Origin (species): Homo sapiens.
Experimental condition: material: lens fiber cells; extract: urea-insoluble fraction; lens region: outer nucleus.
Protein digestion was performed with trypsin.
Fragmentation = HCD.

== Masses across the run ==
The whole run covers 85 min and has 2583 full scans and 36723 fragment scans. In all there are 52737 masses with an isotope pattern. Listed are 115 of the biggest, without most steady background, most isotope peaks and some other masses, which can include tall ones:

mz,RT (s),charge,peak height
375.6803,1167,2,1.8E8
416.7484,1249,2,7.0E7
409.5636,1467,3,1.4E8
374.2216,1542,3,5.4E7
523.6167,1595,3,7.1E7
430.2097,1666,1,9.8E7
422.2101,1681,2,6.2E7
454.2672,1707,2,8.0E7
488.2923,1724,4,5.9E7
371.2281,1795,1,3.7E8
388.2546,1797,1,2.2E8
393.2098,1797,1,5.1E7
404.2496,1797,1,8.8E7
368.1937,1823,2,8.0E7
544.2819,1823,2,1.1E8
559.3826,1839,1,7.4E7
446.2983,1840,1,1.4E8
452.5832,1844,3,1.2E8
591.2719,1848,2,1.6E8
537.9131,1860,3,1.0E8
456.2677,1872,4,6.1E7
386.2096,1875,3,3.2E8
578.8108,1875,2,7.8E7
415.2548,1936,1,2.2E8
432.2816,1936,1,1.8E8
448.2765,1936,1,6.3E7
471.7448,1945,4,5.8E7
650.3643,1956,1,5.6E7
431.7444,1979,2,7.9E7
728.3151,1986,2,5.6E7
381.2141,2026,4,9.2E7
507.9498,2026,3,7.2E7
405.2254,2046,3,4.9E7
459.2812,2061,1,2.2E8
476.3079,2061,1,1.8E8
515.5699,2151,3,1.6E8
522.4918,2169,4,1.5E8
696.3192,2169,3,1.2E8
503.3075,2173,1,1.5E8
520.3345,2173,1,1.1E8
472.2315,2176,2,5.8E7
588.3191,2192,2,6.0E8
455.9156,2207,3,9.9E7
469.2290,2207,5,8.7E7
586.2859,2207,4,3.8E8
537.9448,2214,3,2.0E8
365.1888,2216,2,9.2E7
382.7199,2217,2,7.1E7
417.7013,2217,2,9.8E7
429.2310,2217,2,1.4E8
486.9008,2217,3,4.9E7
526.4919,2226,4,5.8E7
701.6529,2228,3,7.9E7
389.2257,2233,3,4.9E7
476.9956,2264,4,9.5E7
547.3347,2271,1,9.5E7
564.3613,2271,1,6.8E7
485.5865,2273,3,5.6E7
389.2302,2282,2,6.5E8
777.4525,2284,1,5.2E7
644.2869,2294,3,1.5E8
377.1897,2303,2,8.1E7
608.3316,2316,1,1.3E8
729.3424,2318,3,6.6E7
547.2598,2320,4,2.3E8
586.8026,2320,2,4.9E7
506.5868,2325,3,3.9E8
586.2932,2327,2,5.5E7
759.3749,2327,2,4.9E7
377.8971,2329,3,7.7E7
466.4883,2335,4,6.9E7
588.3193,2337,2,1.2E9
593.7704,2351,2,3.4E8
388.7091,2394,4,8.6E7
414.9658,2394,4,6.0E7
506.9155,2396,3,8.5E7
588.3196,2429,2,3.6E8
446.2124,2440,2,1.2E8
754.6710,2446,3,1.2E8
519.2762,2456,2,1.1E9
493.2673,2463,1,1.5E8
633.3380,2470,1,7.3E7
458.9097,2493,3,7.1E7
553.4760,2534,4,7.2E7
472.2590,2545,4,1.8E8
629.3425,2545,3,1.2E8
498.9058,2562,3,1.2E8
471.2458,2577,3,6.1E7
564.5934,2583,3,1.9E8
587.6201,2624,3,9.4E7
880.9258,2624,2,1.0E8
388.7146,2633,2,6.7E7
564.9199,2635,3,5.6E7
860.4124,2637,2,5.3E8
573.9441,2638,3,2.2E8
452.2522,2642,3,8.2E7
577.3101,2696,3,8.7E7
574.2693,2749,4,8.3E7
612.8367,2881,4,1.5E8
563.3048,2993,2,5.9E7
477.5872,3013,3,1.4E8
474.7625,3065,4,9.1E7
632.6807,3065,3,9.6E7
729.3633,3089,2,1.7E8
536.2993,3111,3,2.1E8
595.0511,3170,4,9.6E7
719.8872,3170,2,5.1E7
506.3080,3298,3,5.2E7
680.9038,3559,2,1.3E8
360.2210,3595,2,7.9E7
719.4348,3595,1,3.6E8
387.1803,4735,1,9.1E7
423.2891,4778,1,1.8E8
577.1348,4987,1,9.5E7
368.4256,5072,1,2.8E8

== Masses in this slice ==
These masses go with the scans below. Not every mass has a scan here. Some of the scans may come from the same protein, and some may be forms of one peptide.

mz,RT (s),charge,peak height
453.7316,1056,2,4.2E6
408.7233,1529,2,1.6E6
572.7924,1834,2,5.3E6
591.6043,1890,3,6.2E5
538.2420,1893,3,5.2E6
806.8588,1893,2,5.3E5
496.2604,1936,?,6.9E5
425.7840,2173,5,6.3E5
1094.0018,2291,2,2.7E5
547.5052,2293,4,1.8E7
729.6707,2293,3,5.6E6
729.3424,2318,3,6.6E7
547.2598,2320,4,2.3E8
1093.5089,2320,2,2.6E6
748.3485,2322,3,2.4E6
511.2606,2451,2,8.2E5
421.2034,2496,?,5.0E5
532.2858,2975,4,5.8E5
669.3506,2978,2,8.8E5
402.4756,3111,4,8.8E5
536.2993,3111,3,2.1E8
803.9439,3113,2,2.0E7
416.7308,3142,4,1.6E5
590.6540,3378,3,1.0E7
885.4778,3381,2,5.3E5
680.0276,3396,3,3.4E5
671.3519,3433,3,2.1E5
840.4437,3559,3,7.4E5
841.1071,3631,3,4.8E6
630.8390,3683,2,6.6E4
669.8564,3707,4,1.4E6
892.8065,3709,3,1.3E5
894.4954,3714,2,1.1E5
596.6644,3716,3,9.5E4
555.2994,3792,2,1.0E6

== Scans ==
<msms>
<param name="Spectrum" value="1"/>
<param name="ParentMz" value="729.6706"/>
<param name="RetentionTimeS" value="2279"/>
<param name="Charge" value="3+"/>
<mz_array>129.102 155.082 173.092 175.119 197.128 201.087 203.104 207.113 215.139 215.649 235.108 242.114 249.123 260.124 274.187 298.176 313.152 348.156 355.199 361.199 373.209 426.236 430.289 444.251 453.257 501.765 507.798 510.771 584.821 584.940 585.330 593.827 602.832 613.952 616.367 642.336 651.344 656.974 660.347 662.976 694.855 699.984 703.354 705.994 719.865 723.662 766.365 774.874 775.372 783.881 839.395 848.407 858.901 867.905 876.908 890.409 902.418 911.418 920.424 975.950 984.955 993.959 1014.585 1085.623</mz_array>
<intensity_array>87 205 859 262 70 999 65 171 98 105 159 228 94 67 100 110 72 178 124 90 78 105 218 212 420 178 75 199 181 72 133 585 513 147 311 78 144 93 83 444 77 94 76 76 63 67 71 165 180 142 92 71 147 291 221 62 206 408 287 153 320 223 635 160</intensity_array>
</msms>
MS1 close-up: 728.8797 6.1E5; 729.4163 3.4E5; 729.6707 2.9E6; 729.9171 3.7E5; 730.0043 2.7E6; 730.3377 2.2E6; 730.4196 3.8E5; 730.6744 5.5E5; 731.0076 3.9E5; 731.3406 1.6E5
Peak annotations: 175.119 (y1), 274.187 (y2), 430.289 (y3), 215.649 (y3(2+)), 453.257 (y7(2+)), 510.771 (y8(2+)), 602.832 (y10(2+)), 660.347 (y11(2+)), 783.881 (y13(2+)), 876.908 (y15(2+)), 920.424 (y16(2+)), 613.952 (y16(3+)), 993.959 (y17(2+)), 662.976 (y17(3+)), 705.994 (y18(3+)), 201.087 (b2), 348.156 (b3), 444.251 (y7-H2O(2+)), 501.765 (y8-H2O(2+)), 593.827 (y10-H2O(2+)), 651.344 (y11-H2O(2+)), 694.855 (y12-H2O(2+)), 774.874 (y13-H2O(2+)), 839.395 (y14-H2O(2+)), 867.905 (y15-H2O(2+)), 911.418 (y16-H2O(2+)), 984.955 (y17-H2O(2+)), 173.092 (a2), 723.662 (precursor-H2O(3+)), 207.113 (FS-CO internal), 235.108 (FS internal), 361.199 (RGF internal), 775.372 (y13-H2O(2+) iso1)
Peptide call: AEFSGEC(cam)SN(deam)LADRGFDRVR
Reliability: 99%

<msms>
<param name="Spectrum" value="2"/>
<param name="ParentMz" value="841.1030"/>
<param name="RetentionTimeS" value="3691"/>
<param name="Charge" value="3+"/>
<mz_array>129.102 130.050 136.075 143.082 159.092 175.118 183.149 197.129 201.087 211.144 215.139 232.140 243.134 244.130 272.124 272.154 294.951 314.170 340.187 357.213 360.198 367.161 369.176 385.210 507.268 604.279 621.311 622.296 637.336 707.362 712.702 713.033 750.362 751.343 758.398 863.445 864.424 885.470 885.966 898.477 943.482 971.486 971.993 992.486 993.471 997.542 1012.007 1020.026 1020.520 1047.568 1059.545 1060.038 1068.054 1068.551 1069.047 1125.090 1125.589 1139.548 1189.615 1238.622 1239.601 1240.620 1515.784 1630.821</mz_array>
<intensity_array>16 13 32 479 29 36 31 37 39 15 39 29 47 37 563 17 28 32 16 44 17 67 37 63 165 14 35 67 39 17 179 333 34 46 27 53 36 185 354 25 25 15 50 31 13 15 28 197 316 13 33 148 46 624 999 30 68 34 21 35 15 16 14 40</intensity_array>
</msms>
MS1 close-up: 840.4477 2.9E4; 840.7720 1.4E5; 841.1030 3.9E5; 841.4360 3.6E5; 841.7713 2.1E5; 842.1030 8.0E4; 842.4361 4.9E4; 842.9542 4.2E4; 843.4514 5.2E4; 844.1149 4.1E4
Peak annotations: 175.118 (y1), 232.140 (y2), 360.198 (y3), 507.268 (y4), 622.296 (y5), 751.343 (y6), 864.424 (y7), 993.471 (y8), 1239.601 (y10), 943.482 (y15(2+)), 971.993 (y16(2+)), 1020.520 (y17(2+)), 1069.047 (y18(2+)), 1125.589 (y19(2+)), 143.082 (b2), 272.124 (b3), 385.210 (b4), 885.966 (b16(2+)), 367.161 (y6-H2O(2+)), 1012.007 (y17-NH3(2+)), 1060.038 (y18-H2O(2+)), 244.130 (a3), 357.213 (a4), 183.149 (LP-CO internal), 201.087 (AE internal), 211.144 (LP internal), 215.139 (EL-CO internal), 243.134 (EL internal), 314.170 (AEL internal), 340.187 (ELP internal), 136.075 (imm. Y)
Peptide call: AAELPPGN(deam)YRLVVFELEN(deam)FQGR
Reliability: 70%
Competing matches: AAELPPGN(deam)YRLVVFELENFQGR at M+1 (prob. 25%); AAELPPGNYRLVVFELEN(deam)FQGR at M+1 (prob. 5%)
A deamidated peptide is hard to tell from a heavier isotope of the unmodified one.

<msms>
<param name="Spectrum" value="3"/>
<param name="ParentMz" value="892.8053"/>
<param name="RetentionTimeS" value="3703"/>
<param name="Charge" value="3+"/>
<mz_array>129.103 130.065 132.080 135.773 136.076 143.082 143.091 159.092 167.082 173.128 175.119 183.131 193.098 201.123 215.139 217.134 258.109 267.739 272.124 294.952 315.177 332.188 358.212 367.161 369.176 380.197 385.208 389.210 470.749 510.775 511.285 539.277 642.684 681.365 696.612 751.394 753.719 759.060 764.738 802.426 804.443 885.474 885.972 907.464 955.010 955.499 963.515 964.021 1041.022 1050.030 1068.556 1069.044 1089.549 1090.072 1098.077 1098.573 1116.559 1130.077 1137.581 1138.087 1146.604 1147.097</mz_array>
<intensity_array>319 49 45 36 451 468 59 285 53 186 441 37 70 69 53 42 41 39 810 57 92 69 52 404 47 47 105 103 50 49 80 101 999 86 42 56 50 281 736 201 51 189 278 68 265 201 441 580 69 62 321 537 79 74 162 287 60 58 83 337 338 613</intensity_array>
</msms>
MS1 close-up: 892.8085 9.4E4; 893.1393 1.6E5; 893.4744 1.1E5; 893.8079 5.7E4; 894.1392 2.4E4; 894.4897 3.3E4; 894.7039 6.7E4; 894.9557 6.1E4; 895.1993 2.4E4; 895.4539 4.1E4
Peak annotations: 175.119 (y1), 332.188 (y5(2+)), 389.210 (y6(2+)), 963.515 (y15(2+)), 1098.077 (y18(2+)), 1146.604 (y19(2+)), 802.426 (y20(3+)), 143.082 (b2), 272.124 (b3), 385.208 (b4), 885.972 (b16(2+)), 955.010 (y15-NH3(2+)), 1041.022 (y17-NH3(2+)), 1089.549 (y18-NH3(2+)), 1138.087 (y19-NH3(2+)), 367.161 (PPGN(deam) internal), 136.076 (imm. Y), 964.021 (y15(2+) iso1), 1098.573 (y18(2+) iso1), 1147.097 (y19(2+) iso1)
Peptide call: AAELPPGN(deam)YRLVVFELENFQGRR
Reliability: 75%
Competing matches: AAELPPGNYRLVVFELEN(deam)FQGRR (prob. 5%)
Too few site-determining ions to place the modification firmly.

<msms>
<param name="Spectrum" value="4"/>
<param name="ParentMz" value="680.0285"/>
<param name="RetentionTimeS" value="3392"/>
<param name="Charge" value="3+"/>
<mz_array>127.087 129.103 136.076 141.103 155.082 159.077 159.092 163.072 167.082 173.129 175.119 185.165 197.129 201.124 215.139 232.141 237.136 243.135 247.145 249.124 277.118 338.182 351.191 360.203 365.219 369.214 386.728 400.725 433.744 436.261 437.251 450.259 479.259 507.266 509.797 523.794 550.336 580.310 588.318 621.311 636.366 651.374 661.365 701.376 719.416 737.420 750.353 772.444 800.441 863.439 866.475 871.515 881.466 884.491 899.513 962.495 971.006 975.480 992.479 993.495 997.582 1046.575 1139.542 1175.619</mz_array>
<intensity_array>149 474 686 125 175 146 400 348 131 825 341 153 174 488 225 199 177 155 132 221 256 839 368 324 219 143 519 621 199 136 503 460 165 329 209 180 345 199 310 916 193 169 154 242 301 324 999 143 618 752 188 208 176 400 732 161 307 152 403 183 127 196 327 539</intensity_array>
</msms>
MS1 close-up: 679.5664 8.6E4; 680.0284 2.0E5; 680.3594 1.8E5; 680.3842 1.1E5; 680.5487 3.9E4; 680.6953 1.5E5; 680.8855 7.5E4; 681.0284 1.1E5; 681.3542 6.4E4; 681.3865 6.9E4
Peak annotations: 175.119 (y1), 232.141 (y2), 360.203 (y3), 507.266 (y4), 621.311 (y5), 750.353 (y6), 863.439 (y7), 992.479 (y8), 1139.542 (y9), 971.006 (y16(2+)), 155.082 (b2), 701.376 (b6), 351.191 (b6(2+)), 800.441 (b7), 400.725 (b7(2+)), 899.513 (b8), 450.259 (b8(2+)), 1046.575 (b9), 523.794 (b9(2+)), 1175.619 (b10), 588.318 (b10(2+)), 962.495 (y16-NH3(2+)), 127.087 (a2), 772.444 (a7), 871.515 (a8), 215.139 (EL-CO internal), 243.135 (EL internal), 247.145 (VF internal), 249.124 (FE-CO internal), 277.118 (FE internal), 136.076 (imm. Y)
Peptide call: PGNYRLVVFELENFQGR
Reliability: 99%

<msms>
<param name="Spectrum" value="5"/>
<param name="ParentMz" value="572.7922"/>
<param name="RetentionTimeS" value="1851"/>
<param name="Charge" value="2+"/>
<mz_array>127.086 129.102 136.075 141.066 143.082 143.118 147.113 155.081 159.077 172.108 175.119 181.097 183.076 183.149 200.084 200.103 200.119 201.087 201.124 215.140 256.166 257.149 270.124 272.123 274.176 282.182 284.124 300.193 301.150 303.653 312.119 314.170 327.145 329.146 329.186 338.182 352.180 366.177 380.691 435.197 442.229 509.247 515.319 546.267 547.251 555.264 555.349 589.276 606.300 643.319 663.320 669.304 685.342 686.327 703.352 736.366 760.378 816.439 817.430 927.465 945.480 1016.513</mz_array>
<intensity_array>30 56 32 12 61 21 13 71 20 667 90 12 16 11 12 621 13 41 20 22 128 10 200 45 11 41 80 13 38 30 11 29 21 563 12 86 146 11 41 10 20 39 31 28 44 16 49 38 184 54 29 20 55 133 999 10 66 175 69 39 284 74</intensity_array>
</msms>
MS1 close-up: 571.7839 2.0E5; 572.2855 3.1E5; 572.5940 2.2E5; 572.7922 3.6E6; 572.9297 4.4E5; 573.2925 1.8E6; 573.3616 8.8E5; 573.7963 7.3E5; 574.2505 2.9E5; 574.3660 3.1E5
Peak annotations: 175.119 (y1), 338.182 (y2), 509.247 (y4), 606.300 (y5), 303.653 (y5(2+)), 703.352 (y6), 352.180 (y6(2+)), 816.439 (y7), 945.480 (y8), 1016.513 (y9), 200.103 (b2), 329.146 (b3), 442.229 (b4), 435.197 (y3-NH3), 589.276 (y5-NH3), 686.327 (y6-NH3), 927.465 (y8-H2O), 172.108 (a2), 301.150 (a3), 127.086 (PG-CO internal), 155.081 (PG internal), 183.076 (AE-H2O internal), 201.087 (AE internal), 314.170 (AEL internal), 366.177 (PPGN internal), 136.075 (imm. Y)
Peptide call: (cam)-AAELPPGNYR
Reliability: 85%

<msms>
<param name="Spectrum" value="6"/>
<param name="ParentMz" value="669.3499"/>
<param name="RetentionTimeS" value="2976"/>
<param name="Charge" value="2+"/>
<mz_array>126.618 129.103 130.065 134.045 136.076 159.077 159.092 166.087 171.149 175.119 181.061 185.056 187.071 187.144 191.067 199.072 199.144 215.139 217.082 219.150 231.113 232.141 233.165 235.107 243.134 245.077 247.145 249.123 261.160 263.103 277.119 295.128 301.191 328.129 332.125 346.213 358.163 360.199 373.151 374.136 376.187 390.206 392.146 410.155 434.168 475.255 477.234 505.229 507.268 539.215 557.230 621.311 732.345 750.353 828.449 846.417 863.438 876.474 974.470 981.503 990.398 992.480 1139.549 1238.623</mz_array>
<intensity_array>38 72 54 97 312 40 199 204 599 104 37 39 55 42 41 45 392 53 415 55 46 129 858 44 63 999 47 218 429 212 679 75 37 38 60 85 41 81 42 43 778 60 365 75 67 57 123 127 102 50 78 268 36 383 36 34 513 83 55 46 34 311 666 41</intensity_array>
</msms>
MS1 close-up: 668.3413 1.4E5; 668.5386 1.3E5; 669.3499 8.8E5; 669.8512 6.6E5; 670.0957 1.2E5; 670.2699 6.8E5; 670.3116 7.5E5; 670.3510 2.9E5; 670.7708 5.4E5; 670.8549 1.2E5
Relative to scan 4, this peptide measures about 700.38 Da lighter. Shared peaks include scan 4's y2, y3, y4, y5, y6, y7, y8 and y9.
Peak annotations: 175.119 (y1), 232.141 (y2), 360.199 (y3), 507.268 (y4), 621.311 (y5), 750.353 (y6), 863.438 (y7), 992.480 (y8), 1139.549 (y9), 1238.623 (y10), 199.144 (b2), 346.213 (b3), 475.255 (b4), 732.345 (y6-H2O), 846.417 (y7-NH3), 974.470 (y8-H2O), 171.149 (a2), 376.187 (VFE internal), 390.206 (FEL internal)
Peptide call: VVFELENFQGR
Reliability: 99%

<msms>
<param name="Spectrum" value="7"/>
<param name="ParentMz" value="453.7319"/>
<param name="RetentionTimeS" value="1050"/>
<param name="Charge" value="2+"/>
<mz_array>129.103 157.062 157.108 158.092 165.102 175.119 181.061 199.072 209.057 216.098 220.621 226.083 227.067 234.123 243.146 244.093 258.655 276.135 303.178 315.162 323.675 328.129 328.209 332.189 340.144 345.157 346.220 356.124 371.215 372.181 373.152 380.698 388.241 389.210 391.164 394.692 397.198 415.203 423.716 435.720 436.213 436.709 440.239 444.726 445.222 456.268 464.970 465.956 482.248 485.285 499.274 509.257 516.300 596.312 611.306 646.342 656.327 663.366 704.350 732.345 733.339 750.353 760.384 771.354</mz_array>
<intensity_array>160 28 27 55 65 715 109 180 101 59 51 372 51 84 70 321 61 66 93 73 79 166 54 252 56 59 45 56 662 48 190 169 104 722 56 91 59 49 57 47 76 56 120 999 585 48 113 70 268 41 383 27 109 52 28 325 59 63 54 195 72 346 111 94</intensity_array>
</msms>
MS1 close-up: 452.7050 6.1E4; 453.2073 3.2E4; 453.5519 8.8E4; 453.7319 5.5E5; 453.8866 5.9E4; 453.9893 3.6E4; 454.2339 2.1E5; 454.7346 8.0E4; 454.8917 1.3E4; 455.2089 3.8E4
Peak annotations: 175.119 (y1), 388.241 (y3), 516.300 (y4), 258.655 (y4(2+)), 663.366 (y5), 332.189 (y5(2+)), 389.210 (y6(2+)), 244.093 (b2), 391.164 (b3), 732.345 (b6), 157.108 (y1-H2O), 158.092 (y1-NH3), 371.215 (y3-NH3), 499.274 (y4-NH3), 646.342 (y5-NH3), 323.675 (y5-NH3(2+)), 760.384 (y6-NH3), 380.698 (y6-NH3(2+)), 226.083 (b2-H2O), 227.067 (b2-NH3), 373.152 (b3-H2O), 216.098 (a2), 704.350 (a6), 444.726 (precursor-H2O(2+)), 445.222 (precursor-NH3(2+)), 276.135 (FQ internal)
Peptide call: ENFQGRR
Reliability: 98%

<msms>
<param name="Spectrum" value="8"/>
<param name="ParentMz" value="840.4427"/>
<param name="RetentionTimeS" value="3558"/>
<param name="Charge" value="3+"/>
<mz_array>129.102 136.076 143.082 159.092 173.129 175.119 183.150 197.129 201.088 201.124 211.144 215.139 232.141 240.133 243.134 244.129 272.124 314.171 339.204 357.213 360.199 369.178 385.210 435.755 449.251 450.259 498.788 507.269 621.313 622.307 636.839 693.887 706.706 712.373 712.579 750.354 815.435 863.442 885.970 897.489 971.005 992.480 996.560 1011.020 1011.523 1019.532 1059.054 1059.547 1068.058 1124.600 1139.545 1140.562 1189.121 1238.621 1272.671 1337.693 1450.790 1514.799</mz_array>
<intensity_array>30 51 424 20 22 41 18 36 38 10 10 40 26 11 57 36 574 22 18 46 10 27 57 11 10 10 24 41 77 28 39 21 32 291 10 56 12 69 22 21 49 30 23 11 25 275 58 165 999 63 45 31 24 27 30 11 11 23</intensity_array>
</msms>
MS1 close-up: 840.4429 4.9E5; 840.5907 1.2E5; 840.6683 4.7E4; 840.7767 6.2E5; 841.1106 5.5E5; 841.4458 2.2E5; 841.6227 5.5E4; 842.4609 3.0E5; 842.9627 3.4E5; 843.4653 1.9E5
Compared with scan 4, the neutral mass is about 481.24 Da heavier. Shared peaks include that scan's y3, y4, y5, y6, y7, y8, y9 and y16(2+).
Peak annotations: 175.119 (y1), 232.141 (y2), 360.199 (y3), 507.269 (y4), 621.313 (y5), 750.354 (y6), 863.442 (y7), 992.480 (y8), 1139.545 (y9), 1238.621 (y10), 1337.693 (y11), 971.005 (y16(2+)), 1019.532 (y17(2+)), 1068.058 (y18(2+)), 1124.600 (y19(2+)), 1189.121 (y20(2+)), 143.082 (b2), 272.124 (b3), 385.210 (b4), 1011.020 (y17-NH3(2+)), 1059.054 (y18-H2O(2+)), 1059.547 (y18-NH3(2+)), 244.129 (a3), 357.213 (a4), 183.150 (LP-CO internal), 201.088 (AE internal), 211.144 (LP internal), 215.139 (EL-CO internal), 243.134 (EL internal), 314.171 (AEL internal), 136.076 (imm. Y), 1011.523 (y17-NH3(2+) iso1)
Peptide call: AAELPPGNYRLVVFELENFQGR
Reliability: 99%

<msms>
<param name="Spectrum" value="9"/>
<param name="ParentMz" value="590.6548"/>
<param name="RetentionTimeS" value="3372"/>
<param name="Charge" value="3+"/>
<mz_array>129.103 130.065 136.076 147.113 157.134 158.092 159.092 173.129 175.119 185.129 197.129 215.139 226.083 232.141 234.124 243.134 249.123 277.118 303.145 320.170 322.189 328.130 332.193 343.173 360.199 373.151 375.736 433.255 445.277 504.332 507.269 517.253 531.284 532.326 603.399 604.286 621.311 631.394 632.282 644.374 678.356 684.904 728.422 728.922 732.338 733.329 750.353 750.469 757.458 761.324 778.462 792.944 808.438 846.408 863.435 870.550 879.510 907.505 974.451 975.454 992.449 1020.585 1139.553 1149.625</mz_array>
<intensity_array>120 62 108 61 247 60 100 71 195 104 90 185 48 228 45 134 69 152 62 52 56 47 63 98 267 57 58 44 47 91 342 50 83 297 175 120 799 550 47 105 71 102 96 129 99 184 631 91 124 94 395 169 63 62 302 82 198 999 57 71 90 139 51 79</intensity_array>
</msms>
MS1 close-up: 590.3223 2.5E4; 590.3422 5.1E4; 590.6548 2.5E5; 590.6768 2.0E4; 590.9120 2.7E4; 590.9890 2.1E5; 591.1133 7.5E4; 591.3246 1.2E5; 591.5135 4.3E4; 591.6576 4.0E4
Compared with scan 4, the neutral mass is about 268.12 Da lighter. The peaks in common include that scan's y1, y2, y3, y4, y5, y6, y7 and y9. Shifted by that mass: scan 4's b6 to 433.255 (b3 here), b7 to 532.326 (b4 here), b8 to 631.394 (b5 here), b9 to 778.462 (b6 here), b10 to 907.505 (b7 here).
Peak annotations: 175.119 (y1), 232.141 (y2), 360.199 (y3), 507.269 (y4), 621.311 (y5), 750.353 (y6), 863.435 (y7), 1139.553 (y9), 320.170 (b2), 433.255 (b3), 532.326 (b4), 631.394 (b5), 778.462 (b6), 907.505 (b7), 1020.585 (b8), 1149.625 (b9), 158.092 (y1-NH3), 343.173 (y3-NH3), 604.286 (y5-NH3), 732.338 (y6-H2O), 733.329 (y6-NH3), 846.408 (y7-NH3), 975.454 (y8-NH3), 303.145 (b2-NH3), 504.332 (a4), 603.399 (a5), 750.469 (a6), 879.510 (a7), 215.139 (EL-CO internal), 243.134 (EL internal), 249.123 (FE-CO internal), 277.118 (FE internal), 136.076 (imm. Y)
Peptide call: YRLVVFELENFQGR
Reliability: 99%

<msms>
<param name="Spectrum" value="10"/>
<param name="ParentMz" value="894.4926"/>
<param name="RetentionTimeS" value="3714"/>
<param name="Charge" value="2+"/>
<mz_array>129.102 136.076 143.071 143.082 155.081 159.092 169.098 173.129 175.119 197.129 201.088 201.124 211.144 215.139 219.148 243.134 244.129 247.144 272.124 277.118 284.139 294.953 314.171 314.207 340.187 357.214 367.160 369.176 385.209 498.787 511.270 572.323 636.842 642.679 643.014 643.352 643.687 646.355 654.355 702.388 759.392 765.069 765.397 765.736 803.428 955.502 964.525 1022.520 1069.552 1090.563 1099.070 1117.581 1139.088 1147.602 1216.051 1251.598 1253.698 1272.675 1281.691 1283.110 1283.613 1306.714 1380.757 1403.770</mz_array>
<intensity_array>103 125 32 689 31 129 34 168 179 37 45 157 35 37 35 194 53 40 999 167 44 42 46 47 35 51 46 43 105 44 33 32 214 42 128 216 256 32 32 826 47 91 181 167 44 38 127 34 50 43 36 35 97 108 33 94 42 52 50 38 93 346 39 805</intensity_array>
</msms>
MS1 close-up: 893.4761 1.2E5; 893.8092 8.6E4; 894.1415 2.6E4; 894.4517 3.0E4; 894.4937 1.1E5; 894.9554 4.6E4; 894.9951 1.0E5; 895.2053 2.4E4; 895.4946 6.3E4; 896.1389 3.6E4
Against scan 8, this peptide measures about 731.34 Da lighter. The peaks in common include scan 8's b2, b3 and b4. Shifted by that mass, divided by the ion's charge: that scan's y18(2+) to 702.388 (y12(2+) here).
Peak annotations: 1306.714 (y11), 1403.770 (y12), 702.388 (y12(2+)), 143.082 (b2), 272.124 (b3), 385.209 (b4), 1069.552 (b10), 1281.691 (b12), 1380.757 (b13), 243.134 (y2-H2O), 244.129 (a3), 357.214 (a4), 1253.698 (a12), 155.081 (PG internal), 201.088 (AE internal), 211.144 (LP internal), 219.148 (VF-CO internal), 247.144 (VF internal), 277.118 (FE internal), 314.171 (AEL internal), 340.187 (ELP internal), 136.076 (imm. Y)
Peptide call: AAELPPGNYRLVVFEL
Reliability: 90%

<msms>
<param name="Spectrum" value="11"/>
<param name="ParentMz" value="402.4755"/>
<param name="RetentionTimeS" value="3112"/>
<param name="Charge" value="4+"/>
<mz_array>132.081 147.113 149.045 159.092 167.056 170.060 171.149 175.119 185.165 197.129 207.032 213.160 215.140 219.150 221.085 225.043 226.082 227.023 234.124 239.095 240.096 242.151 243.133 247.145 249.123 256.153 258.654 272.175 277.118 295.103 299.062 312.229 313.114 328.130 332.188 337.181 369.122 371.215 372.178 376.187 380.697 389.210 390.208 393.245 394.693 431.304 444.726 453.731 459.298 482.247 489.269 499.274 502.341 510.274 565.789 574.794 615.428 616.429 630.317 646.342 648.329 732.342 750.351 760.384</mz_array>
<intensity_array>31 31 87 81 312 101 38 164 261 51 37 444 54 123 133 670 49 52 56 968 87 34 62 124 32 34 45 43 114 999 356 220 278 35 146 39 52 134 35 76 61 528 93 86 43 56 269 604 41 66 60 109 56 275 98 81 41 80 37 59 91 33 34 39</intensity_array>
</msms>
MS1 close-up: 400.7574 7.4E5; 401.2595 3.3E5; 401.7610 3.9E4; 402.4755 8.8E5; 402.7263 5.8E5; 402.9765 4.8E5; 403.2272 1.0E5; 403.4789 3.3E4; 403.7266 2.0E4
Relative to scan 7, this peptide measures about 700.42 Da heavier. Shared peaks include scan 7's y1, y4(2+), y5(2+) and y6(2+).
Peak annotations: 175.119 (y1), 258.654 (y4(2+)), 332.188 (y5(2+)), 389.210 (y6(2+)), 453.731 (y7(2+)), 510.274 (y8(2+)), 574.794 (y9(2+)), 648.329 (y10(2+)), 213.160 (b2), 312.229 (b3), 459.298 (b4), 371.215 (y3-NH3), 499.274 (y4-NH3), 646.342 (y5-NH3), 760.384 (y6-NH3), 380.697 (y6-NH3(2+)), 444.726 (y7-H2O(2+)), 565.789 (y9-H2O(2+)), 185.165 (a2), 431.304 (a4), 372.178 (ELE internal), 376.187 (VFE internal), 489.269 (VFEL internal)
Peptide call: LVVFELENFQGRR
Reliability: 99%

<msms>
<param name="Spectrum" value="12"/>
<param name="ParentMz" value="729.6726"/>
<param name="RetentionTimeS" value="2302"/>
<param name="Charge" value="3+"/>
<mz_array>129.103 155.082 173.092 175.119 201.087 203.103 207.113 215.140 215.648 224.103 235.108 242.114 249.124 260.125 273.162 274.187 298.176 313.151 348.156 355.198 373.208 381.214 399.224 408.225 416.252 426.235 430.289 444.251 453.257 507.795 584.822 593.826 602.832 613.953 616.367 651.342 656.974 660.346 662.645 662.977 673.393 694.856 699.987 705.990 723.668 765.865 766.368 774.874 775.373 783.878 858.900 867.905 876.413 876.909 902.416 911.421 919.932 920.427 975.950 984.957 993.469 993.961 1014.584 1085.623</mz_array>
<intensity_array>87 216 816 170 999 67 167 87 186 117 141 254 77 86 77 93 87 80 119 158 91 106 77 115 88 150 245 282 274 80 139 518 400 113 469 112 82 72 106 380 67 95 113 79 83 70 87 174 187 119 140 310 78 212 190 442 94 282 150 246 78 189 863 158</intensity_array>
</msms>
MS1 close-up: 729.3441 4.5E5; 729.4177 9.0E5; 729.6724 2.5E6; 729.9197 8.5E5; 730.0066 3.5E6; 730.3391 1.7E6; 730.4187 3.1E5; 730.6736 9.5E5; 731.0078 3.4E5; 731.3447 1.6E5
The same precursor as scan 1 and at about the same time. Shared peaks include scan 1's y11(2+), y13(2+), y15(2+), y16(2+), y16(3+), y17(2+), y17(3+) and y18(3+).
Peak annotations: 175.119 (y1), 274.187 (y2), 430.289 (y3), 215.648 (y3(2+)), 273.162 (y4(2+)), 453.257 (y7(2+)), 602.832 (y10(2+)), 660.346 (y11(2+)), 783.878 (y13(2+)), 876.909 (y15(2+)), 920.427 (y16(2+)), 613.953 (y16(3+)), 993.961 (y17(2+)), 662.977 (y17(3+)), 705.990 (y18(3+)), 201.087 (b2), 348.156 (b3), 444.251 (y7-H2O(2+)), 593.826 (y10-H2O(2+)), 651.342 (y11-H2O(2+)), 694.856 (y12-H2O(2+)), 774.874 (y13-H2O(2+)), 867.905 (y15-H2O(2+)), 911.421 (y16-H2O(2+)), 984.957 (y17-H2O(2+)), 173.092 (a2), 723.668 (precursor-H2O(3+)), 207.113 (FS-CO internal), 235.108 (FS internal), 775.373 (y13-H2O(2+) iso1)
Peptide call: AEFSGEC(cam)SN(deam)LADRGFDRVR
Reliability: 99%

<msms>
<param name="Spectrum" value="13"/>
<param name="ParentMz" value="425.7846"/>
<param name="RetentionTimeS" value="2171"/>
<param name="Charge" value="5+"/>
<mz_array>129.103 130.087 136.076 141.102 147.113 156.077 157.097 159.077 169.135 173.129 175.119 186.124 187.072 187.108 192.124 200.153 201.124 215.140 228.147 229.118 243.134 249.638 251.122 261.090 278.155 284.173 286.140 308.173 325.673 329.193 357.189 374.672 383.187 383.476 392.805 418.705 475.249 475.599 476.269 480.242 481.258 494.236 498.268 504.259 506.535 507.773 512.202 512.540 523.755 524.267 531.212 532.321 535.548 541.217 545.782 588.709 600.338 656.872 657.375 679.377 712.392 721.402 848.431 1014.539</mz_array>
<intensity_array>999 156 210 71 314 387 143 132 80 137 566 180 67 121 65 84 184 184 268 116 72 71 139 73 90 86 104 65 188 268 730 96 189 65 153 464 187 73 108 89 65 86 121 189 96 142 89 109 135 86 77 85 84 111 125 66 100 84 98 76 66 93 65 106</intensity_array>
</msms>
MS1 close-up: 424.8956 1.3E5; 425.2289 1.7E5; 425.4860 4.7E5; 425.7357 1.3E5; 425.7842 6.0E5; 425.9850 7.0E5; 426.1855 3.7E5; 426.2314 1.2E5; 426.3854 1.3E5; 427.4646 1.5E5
Peak annotations: 175.119 (y1), 494.236 (y4), 325.673 (y5(2+)), 383.187 (y6(2+)), 418.705 (y7(2+)), 475.249 (y8(2+)), 512.202 (y13(3+)), 541.217 (y14(3+)), 228.147 (b2), 357.189 (b3), 504.259 (b4), 588.709 (b10(2+)), 374.672 (y6-NH3(2+)), 523.755 (y9-NH3(2+)), 200.153 (a2), 329.193 (a3), 512.540 (y13(3+) iso1)
Peptide call: RAEFSGEC(cam)SNLADRGFDR + a calcium ion in place of two protons (+37.947 Da) (site open)
Reliability: 90%

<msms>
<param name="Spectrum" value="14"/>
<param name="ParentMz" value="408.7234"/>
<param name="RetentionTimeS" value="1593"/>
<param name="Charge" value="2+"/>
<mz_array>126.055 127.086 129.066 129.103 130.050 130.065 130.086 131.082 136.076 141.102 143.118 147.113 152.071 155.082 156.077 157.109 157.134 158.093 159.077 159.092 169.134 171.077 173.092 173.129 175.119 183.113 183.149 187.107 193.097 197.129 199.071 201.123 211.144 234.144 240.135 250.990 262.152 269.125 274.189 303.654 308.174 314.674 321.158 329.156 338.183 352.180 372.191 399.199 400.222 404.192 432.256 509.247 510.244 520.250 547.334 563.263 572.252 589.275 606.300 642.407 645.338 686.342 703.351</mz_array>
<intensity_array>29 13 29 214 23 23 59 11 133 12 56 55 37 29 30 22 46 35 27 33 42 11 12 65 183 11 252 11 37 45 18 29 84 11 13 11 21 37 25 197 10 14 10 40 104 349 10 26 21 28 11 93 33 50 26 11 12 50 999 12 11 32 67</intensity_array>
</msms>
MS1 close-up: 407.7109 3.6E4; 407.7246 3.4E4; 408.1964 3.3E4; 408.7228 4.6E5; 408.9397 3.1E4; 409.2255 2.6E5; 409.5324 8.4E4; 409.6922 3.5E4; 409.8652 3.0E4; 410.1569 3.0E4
Relative to scan 5, the neutral mass is about 328.14 Da lighter. Shared peaks include scan 5's y1, y2, y4, y5, y5(2+), y6 and y6(2+).
Peak annotations: 175.119 (y1), 338.183 (y2), 509.247 (y4), 606.300 (y5), 303.654 (y5(2+)), 703.351 (y6), 352.180 (y6(2+)), 211.144 (b2), 157.109 (y1-H2O), 158.093 (y1-NH3), 321.158 (y2-NH3), 589.275 (y5-NH3), 183.149 (a2), 127.086 (PG-CO internal), 155.082 (PG internal), 269.125 (PGN internal), 136.076 (imm. Y)
Peptide call: LPPGNYR
Reliability: 98%

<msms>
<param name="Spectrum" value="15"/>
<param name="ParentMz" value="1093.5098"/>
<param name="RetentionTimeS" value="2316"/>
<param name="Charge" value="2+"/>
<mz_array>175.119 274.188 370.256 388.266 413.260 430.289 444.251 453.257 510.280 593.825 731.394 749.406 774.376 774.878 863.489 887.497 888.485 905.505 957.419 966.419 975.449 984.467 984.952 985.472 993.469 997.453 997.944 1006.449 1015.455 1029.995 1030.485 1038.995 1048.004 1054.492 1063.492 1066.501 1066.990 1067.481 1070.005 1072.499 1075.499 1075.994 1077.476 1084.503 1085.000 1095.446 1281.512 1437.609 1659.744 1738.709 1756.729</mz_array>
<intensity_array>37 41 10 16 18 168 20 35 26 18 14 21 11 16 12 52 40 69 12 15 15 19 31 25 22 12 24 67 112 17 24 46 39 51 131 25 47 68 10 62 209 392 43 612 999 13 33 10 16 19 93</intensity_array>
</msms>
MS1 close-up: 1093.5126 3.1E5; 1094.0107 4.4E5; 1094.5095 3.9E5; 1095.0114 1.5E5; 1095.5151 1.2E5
Against scan 1, this peptide measures about 0.98 Da lighter. The peaks in common include scan 1's y1, y2 and y3. Moved by the same mass, divided by the ion's charge: that scan's y17(2+) to 993.469.
Peak annotations: 175.119 (y1), 274.188 (y2), 430.289 (y3), 749.406 (y6), 905.505 (y7), 993.469 (y17(2+)), 1095.446 (b10), 1281.512 (b12), 1437.609 (b13), 1756.729 (b16), 1006.449 (b18(2+)), 413.260 (y3-NH3), 731.394 (y6-H2O), 887.497 (y7-H2O), 888.485 (y7-NH3), 593.825 (y10-H2O(2+)), 774.376 (y13-H2O(2+)), 774.878 (y13-NH3(2+)), 984.467 (y17-H2O(2+)), 984.952 (y17-NH3(2+)), 1738.709 (b16-H2O), 997.453 (b18-H2O(2+)), 997.944 (b18-NH3(2+)), 1084.503 (precursor-H2O(2+)), 1085.000 (precursor-NH3(2+))
Peptide call: AEFSGEC(cam)SNLADRGFDRVR
Reliability: 90%

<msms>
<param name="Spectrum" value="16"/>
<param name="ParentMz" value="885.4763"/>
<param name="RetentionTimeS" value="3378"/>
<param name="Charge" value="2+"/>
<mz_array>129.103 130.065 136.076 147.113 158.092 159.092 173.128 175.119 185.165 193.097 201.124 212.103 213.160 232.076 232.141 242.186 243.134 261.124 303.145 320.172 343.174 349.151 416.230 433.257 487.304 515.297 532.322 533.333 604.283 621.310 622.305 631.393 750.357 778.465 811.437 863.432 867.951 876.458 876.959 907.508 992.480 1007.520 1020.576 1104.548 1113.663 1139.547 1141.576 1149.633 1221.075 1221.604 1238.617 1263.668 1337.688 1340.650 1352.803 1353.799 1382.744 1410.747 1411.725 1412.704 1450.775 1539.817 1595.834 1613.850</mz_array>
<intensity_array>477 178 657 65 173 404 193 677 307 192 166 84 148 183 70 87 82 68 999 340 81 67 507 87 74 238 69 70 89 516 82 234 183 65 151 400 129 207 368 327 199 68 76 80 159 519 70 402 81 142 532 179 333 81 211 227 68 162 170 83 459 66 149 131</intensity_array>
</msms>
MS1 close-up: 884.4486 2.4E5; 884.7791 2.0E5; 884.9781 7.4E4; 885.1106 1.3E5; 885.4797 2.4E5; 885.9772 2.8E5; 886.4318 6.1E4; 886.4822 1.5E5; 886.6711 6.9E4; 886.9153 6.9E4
The same neutral mass as scan 9, at another charge and at about the same time. Shared peaks include scan 9's b8, b9, y1, y2, y5, y6, y7 and y9.
Peak annotations: 175.119 (y1), 232.141 (y2), 621.310 (y5), 750.357 (y6), 863.432 (y7), 992.480 (y8), 1139.547 (y9), 1238.617 (y10), 1337.688 (y11), 1450.775 (y12), 320.172 (b2), 433.257 (b3), 532.322 (b4), 631.393 (b5), 778.465 (b6), 907.508 (b7), 1020.576 (b8), 1149.633 (b9), 1263.668 (b10), 1410.747 (b11), 1595.834 (b13), 158.092 (y1-NH3), 343.174 (y3-NH3), 604.283 (y5-NH3), 1221.604 (y10-NH3), 303.145 (b2-NH3), 416.230 (b3-NH3), 515.297 (b4-NH3), 1382.744 (a11), 876.458 (precursor-H2O(2+)), 876.959 (precursor-NH3(2+)), 185.165 (LV-CO internal), 213.160 (LV internal), 243.134 (EL internal), 136.076 (imm. Y)
Peptide call: YRLVVFELENFQGR
Reliability: 99%

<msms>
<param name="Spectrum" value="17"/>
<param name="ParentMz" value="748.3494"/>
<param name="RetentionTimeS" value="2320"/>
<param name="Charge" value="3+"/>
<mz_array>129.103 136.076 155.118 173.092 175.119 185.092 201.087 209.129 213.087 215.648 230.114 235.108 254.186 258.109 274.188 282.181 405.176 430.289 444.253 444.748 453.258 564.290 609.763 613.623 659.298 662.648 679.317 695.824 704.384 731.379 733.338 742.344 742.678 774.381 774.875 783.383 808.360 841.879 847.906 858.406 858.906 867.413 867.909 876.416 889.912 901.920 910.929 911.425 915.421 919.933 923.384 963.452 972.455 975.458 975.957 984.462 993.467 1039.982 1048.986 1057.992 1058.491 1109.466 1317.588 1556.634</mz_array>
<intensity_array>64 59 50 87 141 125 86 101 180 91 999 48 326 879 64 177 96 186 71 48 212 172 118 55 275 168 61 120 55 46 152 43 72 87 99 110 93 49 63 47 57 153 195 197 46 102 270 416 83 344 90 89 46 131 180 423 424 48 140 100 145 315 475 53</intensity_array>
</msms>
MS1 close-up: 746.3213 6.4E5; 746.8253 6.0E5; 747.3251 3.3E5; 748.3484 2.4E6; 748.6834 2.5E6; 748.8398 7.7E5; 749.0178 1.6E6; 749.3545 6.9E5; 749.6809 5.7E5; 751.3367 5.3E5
Relative to scan 15, the neutral mass is about 57.02 Da heavier. Shared peaks include scan 15's y1, y2, y3 and y17(2+).
Peak annotations: 175.119 (y1), 274.188 (y2), 430.289 (y3), 215.648 (y3(2+)), 453.258 (y7(2+)), 783.383 (y13(2+)), 847.906 (y14(2+)), 876.416 (y15(2+)), 919.933 (y16(2+)), 613.623 (y16(3+)), 993.467 (y17(2+)), 662.648 (y17(3+)), 1057.992 (y18(2+)), 258.109 (b2), 405.176 (b3), 444.253 (y7-H2O(2+)), 444.748 (y7-NH3(2+)), 774.381 (y13-H2O(2+)), 774.875 (y13-NH3(2+)), 867.413 (y15-H2O(2+)), 867.909 (y15-NH3(2+)), 910.929 (y16-H2O(2+)), 911.425 (y16-NH3(2+)), 984.462 (y17-H2O(2+)), 1048.986 (y18-H2O(2+)), 230.114 (a2), 742.344 (precursor-H2O(3+)), 742.678 (precursor-NH3(3+)), 235.108 (FS internal), 1058.491 (y18(2+) iso1)
Peptide call: (cam)-AEFSGEC(cam)SNLADRGFDRVR
Reliability: 85%

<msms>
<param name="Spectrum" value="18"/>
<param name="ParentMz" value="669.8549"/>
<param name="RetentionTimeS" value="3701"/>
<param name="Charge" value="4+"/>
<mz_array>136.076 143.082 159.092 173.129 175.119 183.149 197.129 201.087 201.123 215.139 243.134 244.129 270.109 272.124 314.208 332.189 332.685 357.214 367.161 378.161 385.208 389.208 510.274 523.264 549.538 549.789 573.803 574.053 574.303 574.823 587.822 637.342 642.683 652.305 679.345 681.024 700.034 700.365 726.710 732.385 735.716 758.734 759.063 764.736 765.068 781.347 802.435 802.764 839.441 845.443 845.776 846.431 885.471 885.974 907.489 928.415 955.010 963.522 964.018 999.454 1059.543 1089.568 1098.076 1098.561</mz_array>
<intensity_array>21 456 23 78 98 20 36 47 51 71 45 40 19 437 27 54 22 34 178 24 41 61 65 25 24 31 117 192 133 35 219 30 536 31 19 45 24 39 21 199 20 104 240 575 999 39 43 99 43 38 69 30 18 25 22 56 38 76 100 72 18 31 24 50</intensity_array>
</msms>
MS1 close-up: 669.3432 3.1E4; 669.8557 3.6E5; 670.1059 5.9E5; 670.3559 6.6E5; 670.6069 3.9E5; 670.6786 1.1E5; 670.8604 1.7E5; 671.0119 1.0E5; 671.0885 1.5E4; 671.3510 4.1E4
Peak annotations: 175.119 (y1), 332.189 (y5(2+)), 389.208 (y6(2+)), 510.274 (y8(2+)), 963.522 (y15(2+)), 642.683 (y15(3+)), 681.024 (y16(3+)), 700.034 (y17(3+)), 1098.076 (y18(2+)), 732.385 (y18(3+)), 764.736 (y19(3+)), 802.435 (y20(3+)), 845.443 (y21(3+)), 143.082 (b2), 272.124 (b3), 385.208 (b4), 885.974 (b16(2+)), 955.010 (y15-NH3(2+)), 1089.568 (y18-NH3(2+)), 244.129 (a3), 357.214 (a4), 201.087 (AE internal), 215.139 (EL-CO internal), 243.134 (EL internal), 270.109 (PGN(deam) internal), 367.161 (PPGN(deam) internal), 136.076 (imm. Y), 700.365 (y17(3+) iso1), 765.068 (y19(3+) iso1), 802.764 (y20(3+) iso1), 845.776 (y21(3+) iso1), 964.018 (y15(2+) iso1)
Peptide call: AAELPPGN(deam)YRLVVFELENFQGRR
Reliability: 40%

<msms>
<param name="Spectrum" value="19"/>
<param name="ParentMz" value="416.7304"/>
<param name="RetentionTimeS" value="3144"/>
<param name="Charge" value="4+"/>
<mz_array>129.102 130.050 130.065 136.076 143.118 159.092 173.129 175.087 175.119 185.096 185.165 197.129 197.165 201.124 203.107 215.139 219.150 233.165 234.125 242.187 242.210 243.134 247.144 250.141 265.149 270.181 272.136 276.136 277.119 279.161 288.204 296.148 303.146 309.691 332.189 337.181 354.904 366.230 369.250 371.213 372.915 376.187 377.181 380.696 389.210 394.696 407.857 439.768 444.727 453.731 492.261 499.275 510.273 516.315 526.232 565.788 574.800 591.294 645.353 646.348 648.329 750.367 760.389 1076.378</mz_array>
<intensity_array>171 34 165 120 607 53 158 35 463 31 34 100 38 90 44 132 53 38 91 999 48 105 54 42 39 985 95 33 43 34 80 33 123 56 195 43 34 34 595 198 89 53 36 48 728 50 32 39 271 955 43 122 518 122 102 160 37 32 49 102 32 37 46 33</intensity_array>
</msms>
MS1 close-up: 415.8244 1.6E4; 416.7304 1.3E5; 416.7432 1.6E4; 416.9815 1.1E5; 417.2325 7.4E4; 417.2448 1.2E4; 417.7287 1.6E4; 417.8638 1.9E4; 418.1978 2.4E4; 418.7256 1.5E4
Compared with scan 11, this peptide measures about 57.02 Da heavier. Shared peaks include that scan's y1, y5(2+), y6(2+), y7(2+), y8(2+), y9(2+) and y10(2+). Moved by the same mass: that scan's b2 to 270.181, b3 to 369.250, b4 to 516.315.
Peak annotations: 175.119 (y1), 332.189 (y5(2+)), 389.210 (y6(2+)), 453.731 (y7(2+)), 510.273 (y8(2+)), 574.800 (y9(2+)), 648.329 (y10(2+)), 270.181 (b2), 369.250 (b3), 516.315 (b4), 371.213 (y3-NH3), 499.275 (y4-NH3), 250.141 (y4-NH3(2+)), 646.348 (y5-NH3), 760.389 (y6-NH3), 380.696 (y6-NH3(2+)), 444.727 (y7-H2O(2+)), 565.788 (y9-H2O(2+)), 143.118 (a1), 242.187 (a2), 215.139 (EL-CO internal), 219.150 (VF-CO internal), 243.134 (EL internal), 247.144 (VF internal), 276.136 (FQ internal), 277.119 (FE internal), 376.187 (VFE internal)
Peptide call: (cam)-LVVFELENFQGRR
Reliability: 75%

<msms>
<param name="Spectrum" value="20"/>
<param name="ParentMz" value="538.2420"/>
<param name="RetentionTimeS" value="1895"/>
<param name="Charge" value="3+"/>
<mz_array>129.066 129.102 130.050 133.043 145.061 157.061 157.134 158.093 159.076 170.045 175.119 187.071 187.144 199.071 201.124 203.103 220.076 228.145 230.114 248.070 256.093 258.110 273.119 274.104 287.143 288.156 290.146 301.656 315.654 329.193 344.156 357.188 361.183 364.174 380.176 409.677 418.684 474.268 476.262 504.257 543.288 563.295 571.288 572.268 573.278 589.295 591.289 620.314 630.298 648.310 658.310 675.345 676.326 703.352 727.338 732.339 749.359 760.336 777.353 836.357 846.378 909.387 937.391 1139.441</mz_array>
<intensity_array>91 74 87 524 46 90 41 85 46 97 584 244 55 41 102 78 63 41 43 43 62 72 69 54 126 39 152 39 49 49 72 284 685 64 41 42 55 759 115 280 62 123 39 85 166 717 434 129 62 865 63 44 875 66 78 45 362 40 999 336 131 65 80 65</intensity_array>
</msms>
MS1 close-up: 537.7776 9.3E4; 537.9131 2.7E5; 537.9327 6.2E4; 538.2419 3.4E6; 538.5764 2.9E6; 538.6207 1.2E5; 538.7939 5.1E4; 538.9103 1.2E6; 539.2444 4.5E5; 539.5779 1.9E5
Relative to scan 13, the neutral mass is about 512.18 Da lighter. Recurring here: that scan's b2, b3, b4 and y1.
Peak annotations: 175.119 (y1), 290.146 (y2), 361.183 (y3), 474.268 (y4), 589.295 (y5), 676.326 (y6), 836.357 (y7), 418.684 (y7(2+)), 228.145 (b2), 357.188 (b3), 504.257 (b4), 591.289 (b5), 648.310 (b6), 777.353 (b7), 937.391 (b8), 1139.441 (b10), 158.093 (y1-NH3), 273.119 (y2-NH3), 344.156 (y3-NH3), 571.288 (y5-H2O), 572.268 (y5-NH3), 658.310 (y6-H2O), 409.677 (y7-H2O(2+)), 573.278 (b5-H2O), 287.143 (b5-H2O(2+)), 630.298 (b6-H2O), 315.654 (b6-H2O(2+)), 380.176 (b7-H2O(2+)), 329.193 (a3), 476.262 (a4), 563.295 (a5), 620.314 (a6), 749.359 (a7), 909.387 (a8), 145.061 (SG internal), 159.076 (GE-CO internal), 187.071 (GE internal), 220.076 (C(cam)S-CO internal), 248.070 (C(cam)S internal), 256.093 (SGE-H2O internal), 274.104 (SGE internal), 133.043 (imm. C(cam))
Peptide call: RAEFSGEC(cam)SN(deam)LADR
Reliability: 99%

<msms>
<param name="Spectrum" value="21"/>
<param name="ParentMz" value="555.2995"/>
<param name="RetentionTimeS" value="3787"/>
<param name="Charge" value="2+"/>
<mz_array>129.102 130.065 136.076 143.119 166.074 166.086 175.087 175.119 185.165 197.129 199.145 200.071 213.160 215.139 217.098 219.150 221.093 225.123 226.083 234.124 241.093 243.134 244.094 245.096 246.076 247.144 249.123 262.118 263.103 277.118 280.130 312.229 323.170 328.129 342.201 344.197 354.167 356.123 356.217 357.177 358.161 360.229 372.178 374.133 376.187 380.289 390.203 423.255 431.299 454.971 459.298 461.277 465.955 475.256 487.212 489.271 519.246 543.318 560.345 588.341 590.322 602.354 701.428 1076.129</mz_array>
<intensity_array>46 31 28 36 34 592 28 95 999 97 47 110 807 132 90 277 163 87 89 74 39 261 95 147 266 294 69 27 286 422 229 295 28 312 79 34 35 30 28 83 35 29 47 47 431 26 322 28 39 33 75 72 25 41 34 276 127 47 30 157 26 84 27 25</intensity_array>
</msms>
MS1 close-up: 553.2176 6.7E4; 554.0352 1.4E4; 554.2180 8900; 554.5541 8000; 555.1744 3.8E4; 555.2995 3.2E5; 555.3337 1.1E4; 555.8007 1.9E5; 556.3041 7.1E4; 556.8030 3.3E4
Relative to scan 11, the neutral mass is about 497.29 Da lighter. Recurring here: scan 11's b2, b3 and b4.
Peak annotations: 166.086 (y1), 280.130 (y2), 213.160 (b2), 312.229 (b3), 459.298 (b4), 588.341 (b5), 701.428 (b6), 262.118 (y2-H2O), 263.103 (y2-NH3), 185.165 (a2), 431.299 (a4), 560.345 (a5), 354.167 (ELE-H2O internal), 357.177 (LEN internal), 372.178 (ELE internal), 376.187 (VFE internal), 390.203 (FEL internal), 475.256 (VVFE internal), 489.271 (VFEL internal), 519.246 (FELE internal)
Peptide call: LVVFELENF
Reliability: 99%

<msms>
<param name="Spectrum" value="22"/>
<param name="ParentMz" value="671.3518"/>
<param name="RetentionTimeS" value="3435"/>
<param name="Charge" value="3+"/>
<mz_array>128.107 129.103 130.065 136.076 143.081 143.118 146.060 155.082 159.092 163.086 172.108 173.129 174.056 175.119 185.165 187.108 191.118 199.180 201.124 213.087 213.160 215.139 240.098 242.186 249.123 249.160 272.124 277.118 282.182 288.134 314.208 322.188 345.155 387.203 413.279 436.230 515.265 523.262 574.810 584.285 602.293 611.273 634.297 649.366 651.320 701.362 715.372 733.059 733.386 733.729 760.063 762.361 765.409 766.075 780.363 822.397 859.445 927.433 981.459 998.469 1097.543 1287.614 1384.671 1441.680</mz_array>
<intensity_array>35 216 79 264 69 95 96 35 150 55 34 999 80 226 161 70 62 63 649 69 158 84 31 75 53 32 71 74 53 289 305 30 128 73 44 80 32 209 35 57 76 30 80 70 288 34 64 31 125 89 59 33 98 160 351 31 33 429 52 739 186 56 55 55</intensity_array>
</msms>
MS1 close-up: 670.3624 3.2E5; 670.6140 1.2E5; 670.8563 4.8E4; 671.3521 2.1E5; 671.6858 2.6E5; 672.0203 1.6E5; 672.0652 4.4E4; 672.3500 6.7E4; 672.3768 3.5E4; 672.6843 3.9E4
Peak annotations: 175.119 (y1), 322.188 (y2), 436.230 (y3), 523.262 (y4), 651.320 (y5), 780.363 (y6), 927.433 (y7), 998.469 (y8), 1097.543 (y9), 1287.614 (y10), 1384.671 (y11), 1441.680 (y12), 201.124 (b2), 314.208 (b3), 413.279 (b4), 634.297 (y5-NH3), 762.361 (y6-H2O), 173.129 (a2), 155.082 (GP internal), 185.165 (IV-CO internal), 187.108 (VS internal), 213.160 (IV internal), 249.123 (FE-CO internal), 277.118 (FE internal), 288.134 (PW(kyn) internal), 345.155 (GPW(kyn) internal), 387.203 (PW(kyn)V internal), 159.092 (imm. W)
Peptide call: SIIVSAGPW(kyn)VAFEQSNFR
Reliability: 90%

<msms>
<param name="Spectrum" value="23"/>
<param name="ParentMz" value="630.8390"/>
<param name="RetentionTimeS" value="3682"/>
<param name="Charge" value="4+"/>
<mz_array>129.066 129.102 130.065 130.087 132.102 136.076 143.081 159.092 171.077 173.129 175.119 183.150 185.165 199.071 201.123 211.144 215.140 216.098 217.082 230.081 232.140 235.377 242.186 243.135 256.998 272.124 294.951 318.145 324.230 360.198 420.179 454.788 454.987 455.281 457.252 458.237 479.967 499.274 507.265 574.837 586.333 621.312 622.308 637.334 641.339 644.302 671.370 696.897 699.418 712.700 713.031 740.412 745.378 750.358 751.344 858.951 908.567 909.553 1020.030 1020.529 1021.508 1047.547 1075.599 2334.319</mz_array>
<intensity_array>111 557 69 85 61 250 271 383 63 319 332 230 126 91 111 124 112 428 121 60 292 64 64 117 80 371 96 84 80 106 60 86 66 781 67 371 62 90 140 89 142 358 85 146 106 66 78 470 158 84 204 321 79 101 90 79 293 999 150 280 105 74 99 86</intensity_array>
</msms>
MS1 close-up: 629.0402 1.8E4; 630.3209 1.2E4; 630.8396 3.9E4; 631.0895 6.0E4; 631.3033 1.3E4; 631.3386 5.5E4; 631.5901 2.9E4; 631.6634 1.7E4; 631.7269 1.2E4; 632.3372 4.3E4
Peak annotations: 175.119 (y1), 232.140 (y2), 360.198 (y3), 507.265 (y4), 621.312 (y5), 750.358 (y6), 143.081 (b2), 272.124 (b3), 641.339 (b12(2+)), 136.076 (imm. Y)
Peptide call: AAELPPGNYRLVVFELENFQGR at M+1
Reliability: 80%
Competing matches: AAELPPGN(deam)YRLVVFELENFQGR (prob. 10%)
A deamidated peptide is hard to tell from a heavier isotope of the unmodified one.

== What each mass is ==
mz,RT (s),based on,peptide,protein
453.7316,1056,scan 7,ENFQGRR,CRYBB1
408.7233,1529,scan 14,LPPGNYR,CRYBB1
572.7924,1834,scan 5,(cam)-AAELPPGNYR,CRYBB1
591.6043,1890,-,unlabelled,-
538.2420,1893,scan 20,RAEFSGEC(cam)SN(deam)LADR,CRYBB1
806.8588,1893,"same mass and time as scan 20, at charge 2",RAEFSGEC(cam)SN(deam)LADR,CRYBB1
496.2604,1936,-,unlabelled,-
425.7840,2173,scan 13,RAEFSGEC(cam)SNLADRGFDR with a calcium ion in place of two protons (+37.947 Da); the site is not settled,CRYBB1
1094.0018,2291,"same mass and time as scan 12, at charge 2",AEFSGEC(cam)SN(deam)LADRGFDRVR,CRYBB1
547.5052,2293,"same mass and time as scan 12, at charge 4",AEFSGEC(cam)SN(deam)LADRGFDRVR,CRYBB1
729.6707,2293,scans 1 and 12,AEFSGEC(cam)SN(deam)LADRGFDRVR,CRYBB1
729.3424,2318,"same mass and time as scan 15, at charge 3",AEFSGEC(cam)SNLADRGFDRVR,CRYBB1
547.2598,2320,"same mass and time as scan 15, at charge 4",AEFSGEC(cam)SNLADRGFDRVR,CRYBB1
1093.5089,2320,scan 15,AEFSGEC(cam)SNLADRGFDRVR,CRYBB1
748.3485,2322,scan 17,(cam)-AEFSGEC(cam)SNLADRGFDRVR,CRYBB1
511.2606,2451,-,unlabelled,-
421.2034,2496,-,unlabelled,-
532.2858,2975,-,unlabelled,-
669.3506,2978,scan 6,VVFELENFQGR,CRYBB1
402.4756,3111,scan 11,LVVFELENFQGRR,CRYBB1
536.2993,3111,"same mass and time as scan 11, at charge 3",LVVFELENFQGRR,CRYBB1
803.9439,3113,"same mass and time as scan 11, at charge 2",LVVFELENFQGRR,CRYBB1
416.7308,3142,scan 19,(cam)-LVVFELENFQGRR (uncertain),"CRYBB1, if the peptide is right"
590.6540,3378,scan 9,YRLVVFELENFQGR,CRYBB1
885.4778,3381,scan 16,YRLVVFELENFQGR,CRYBB1
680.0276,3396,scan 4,PGNYRLVVFELENFQGR,CRYBB1
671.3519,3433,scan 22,SIIVSAGPW(kyn)VAFEQSNFR,CRYBB1
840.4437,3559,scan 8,AAELPPGNYRLVVFELENFQGR,CRYBB1
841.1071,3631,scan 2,AAELPPGN(deam)YRLVVFELEN(deam)FQGR (uncertain),CRYBB1
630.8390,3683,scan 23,AAELPPGNYRLVVFELENFQGR at M+1 (uncertain),CRYBB1
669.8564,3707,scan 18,AAELPPGN(deam)YRLVVFELENFQGRR (only a guess),"CRYBB1, if the peptide is right"
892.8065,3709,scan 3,AAELPPGN(deam)YRLVVFELENFQGRR (uncertain),"CRYBB1, if the peptide is right"
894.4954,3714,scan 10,AAELPPGNYRLVVFEL,CRYBB1
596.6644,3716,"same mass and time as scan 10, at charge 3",AAELPPGNYRLVVFEL,CRYBB1
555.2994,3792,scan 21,LVVFELENF,CRYBB1

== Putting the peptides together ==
- Scans 1, 2, 4, 5, 6, 7, 8, 9, 10, 11, 12, 13, 14, 15, 16, 17, 20, 21, 22 and 23: 14 peptides of Beta-crystallin B1 (CRYBB1, P53674). These scans cover residues 51-110 of its 252 residues. Scans 3, 18 and 19 may belong here too.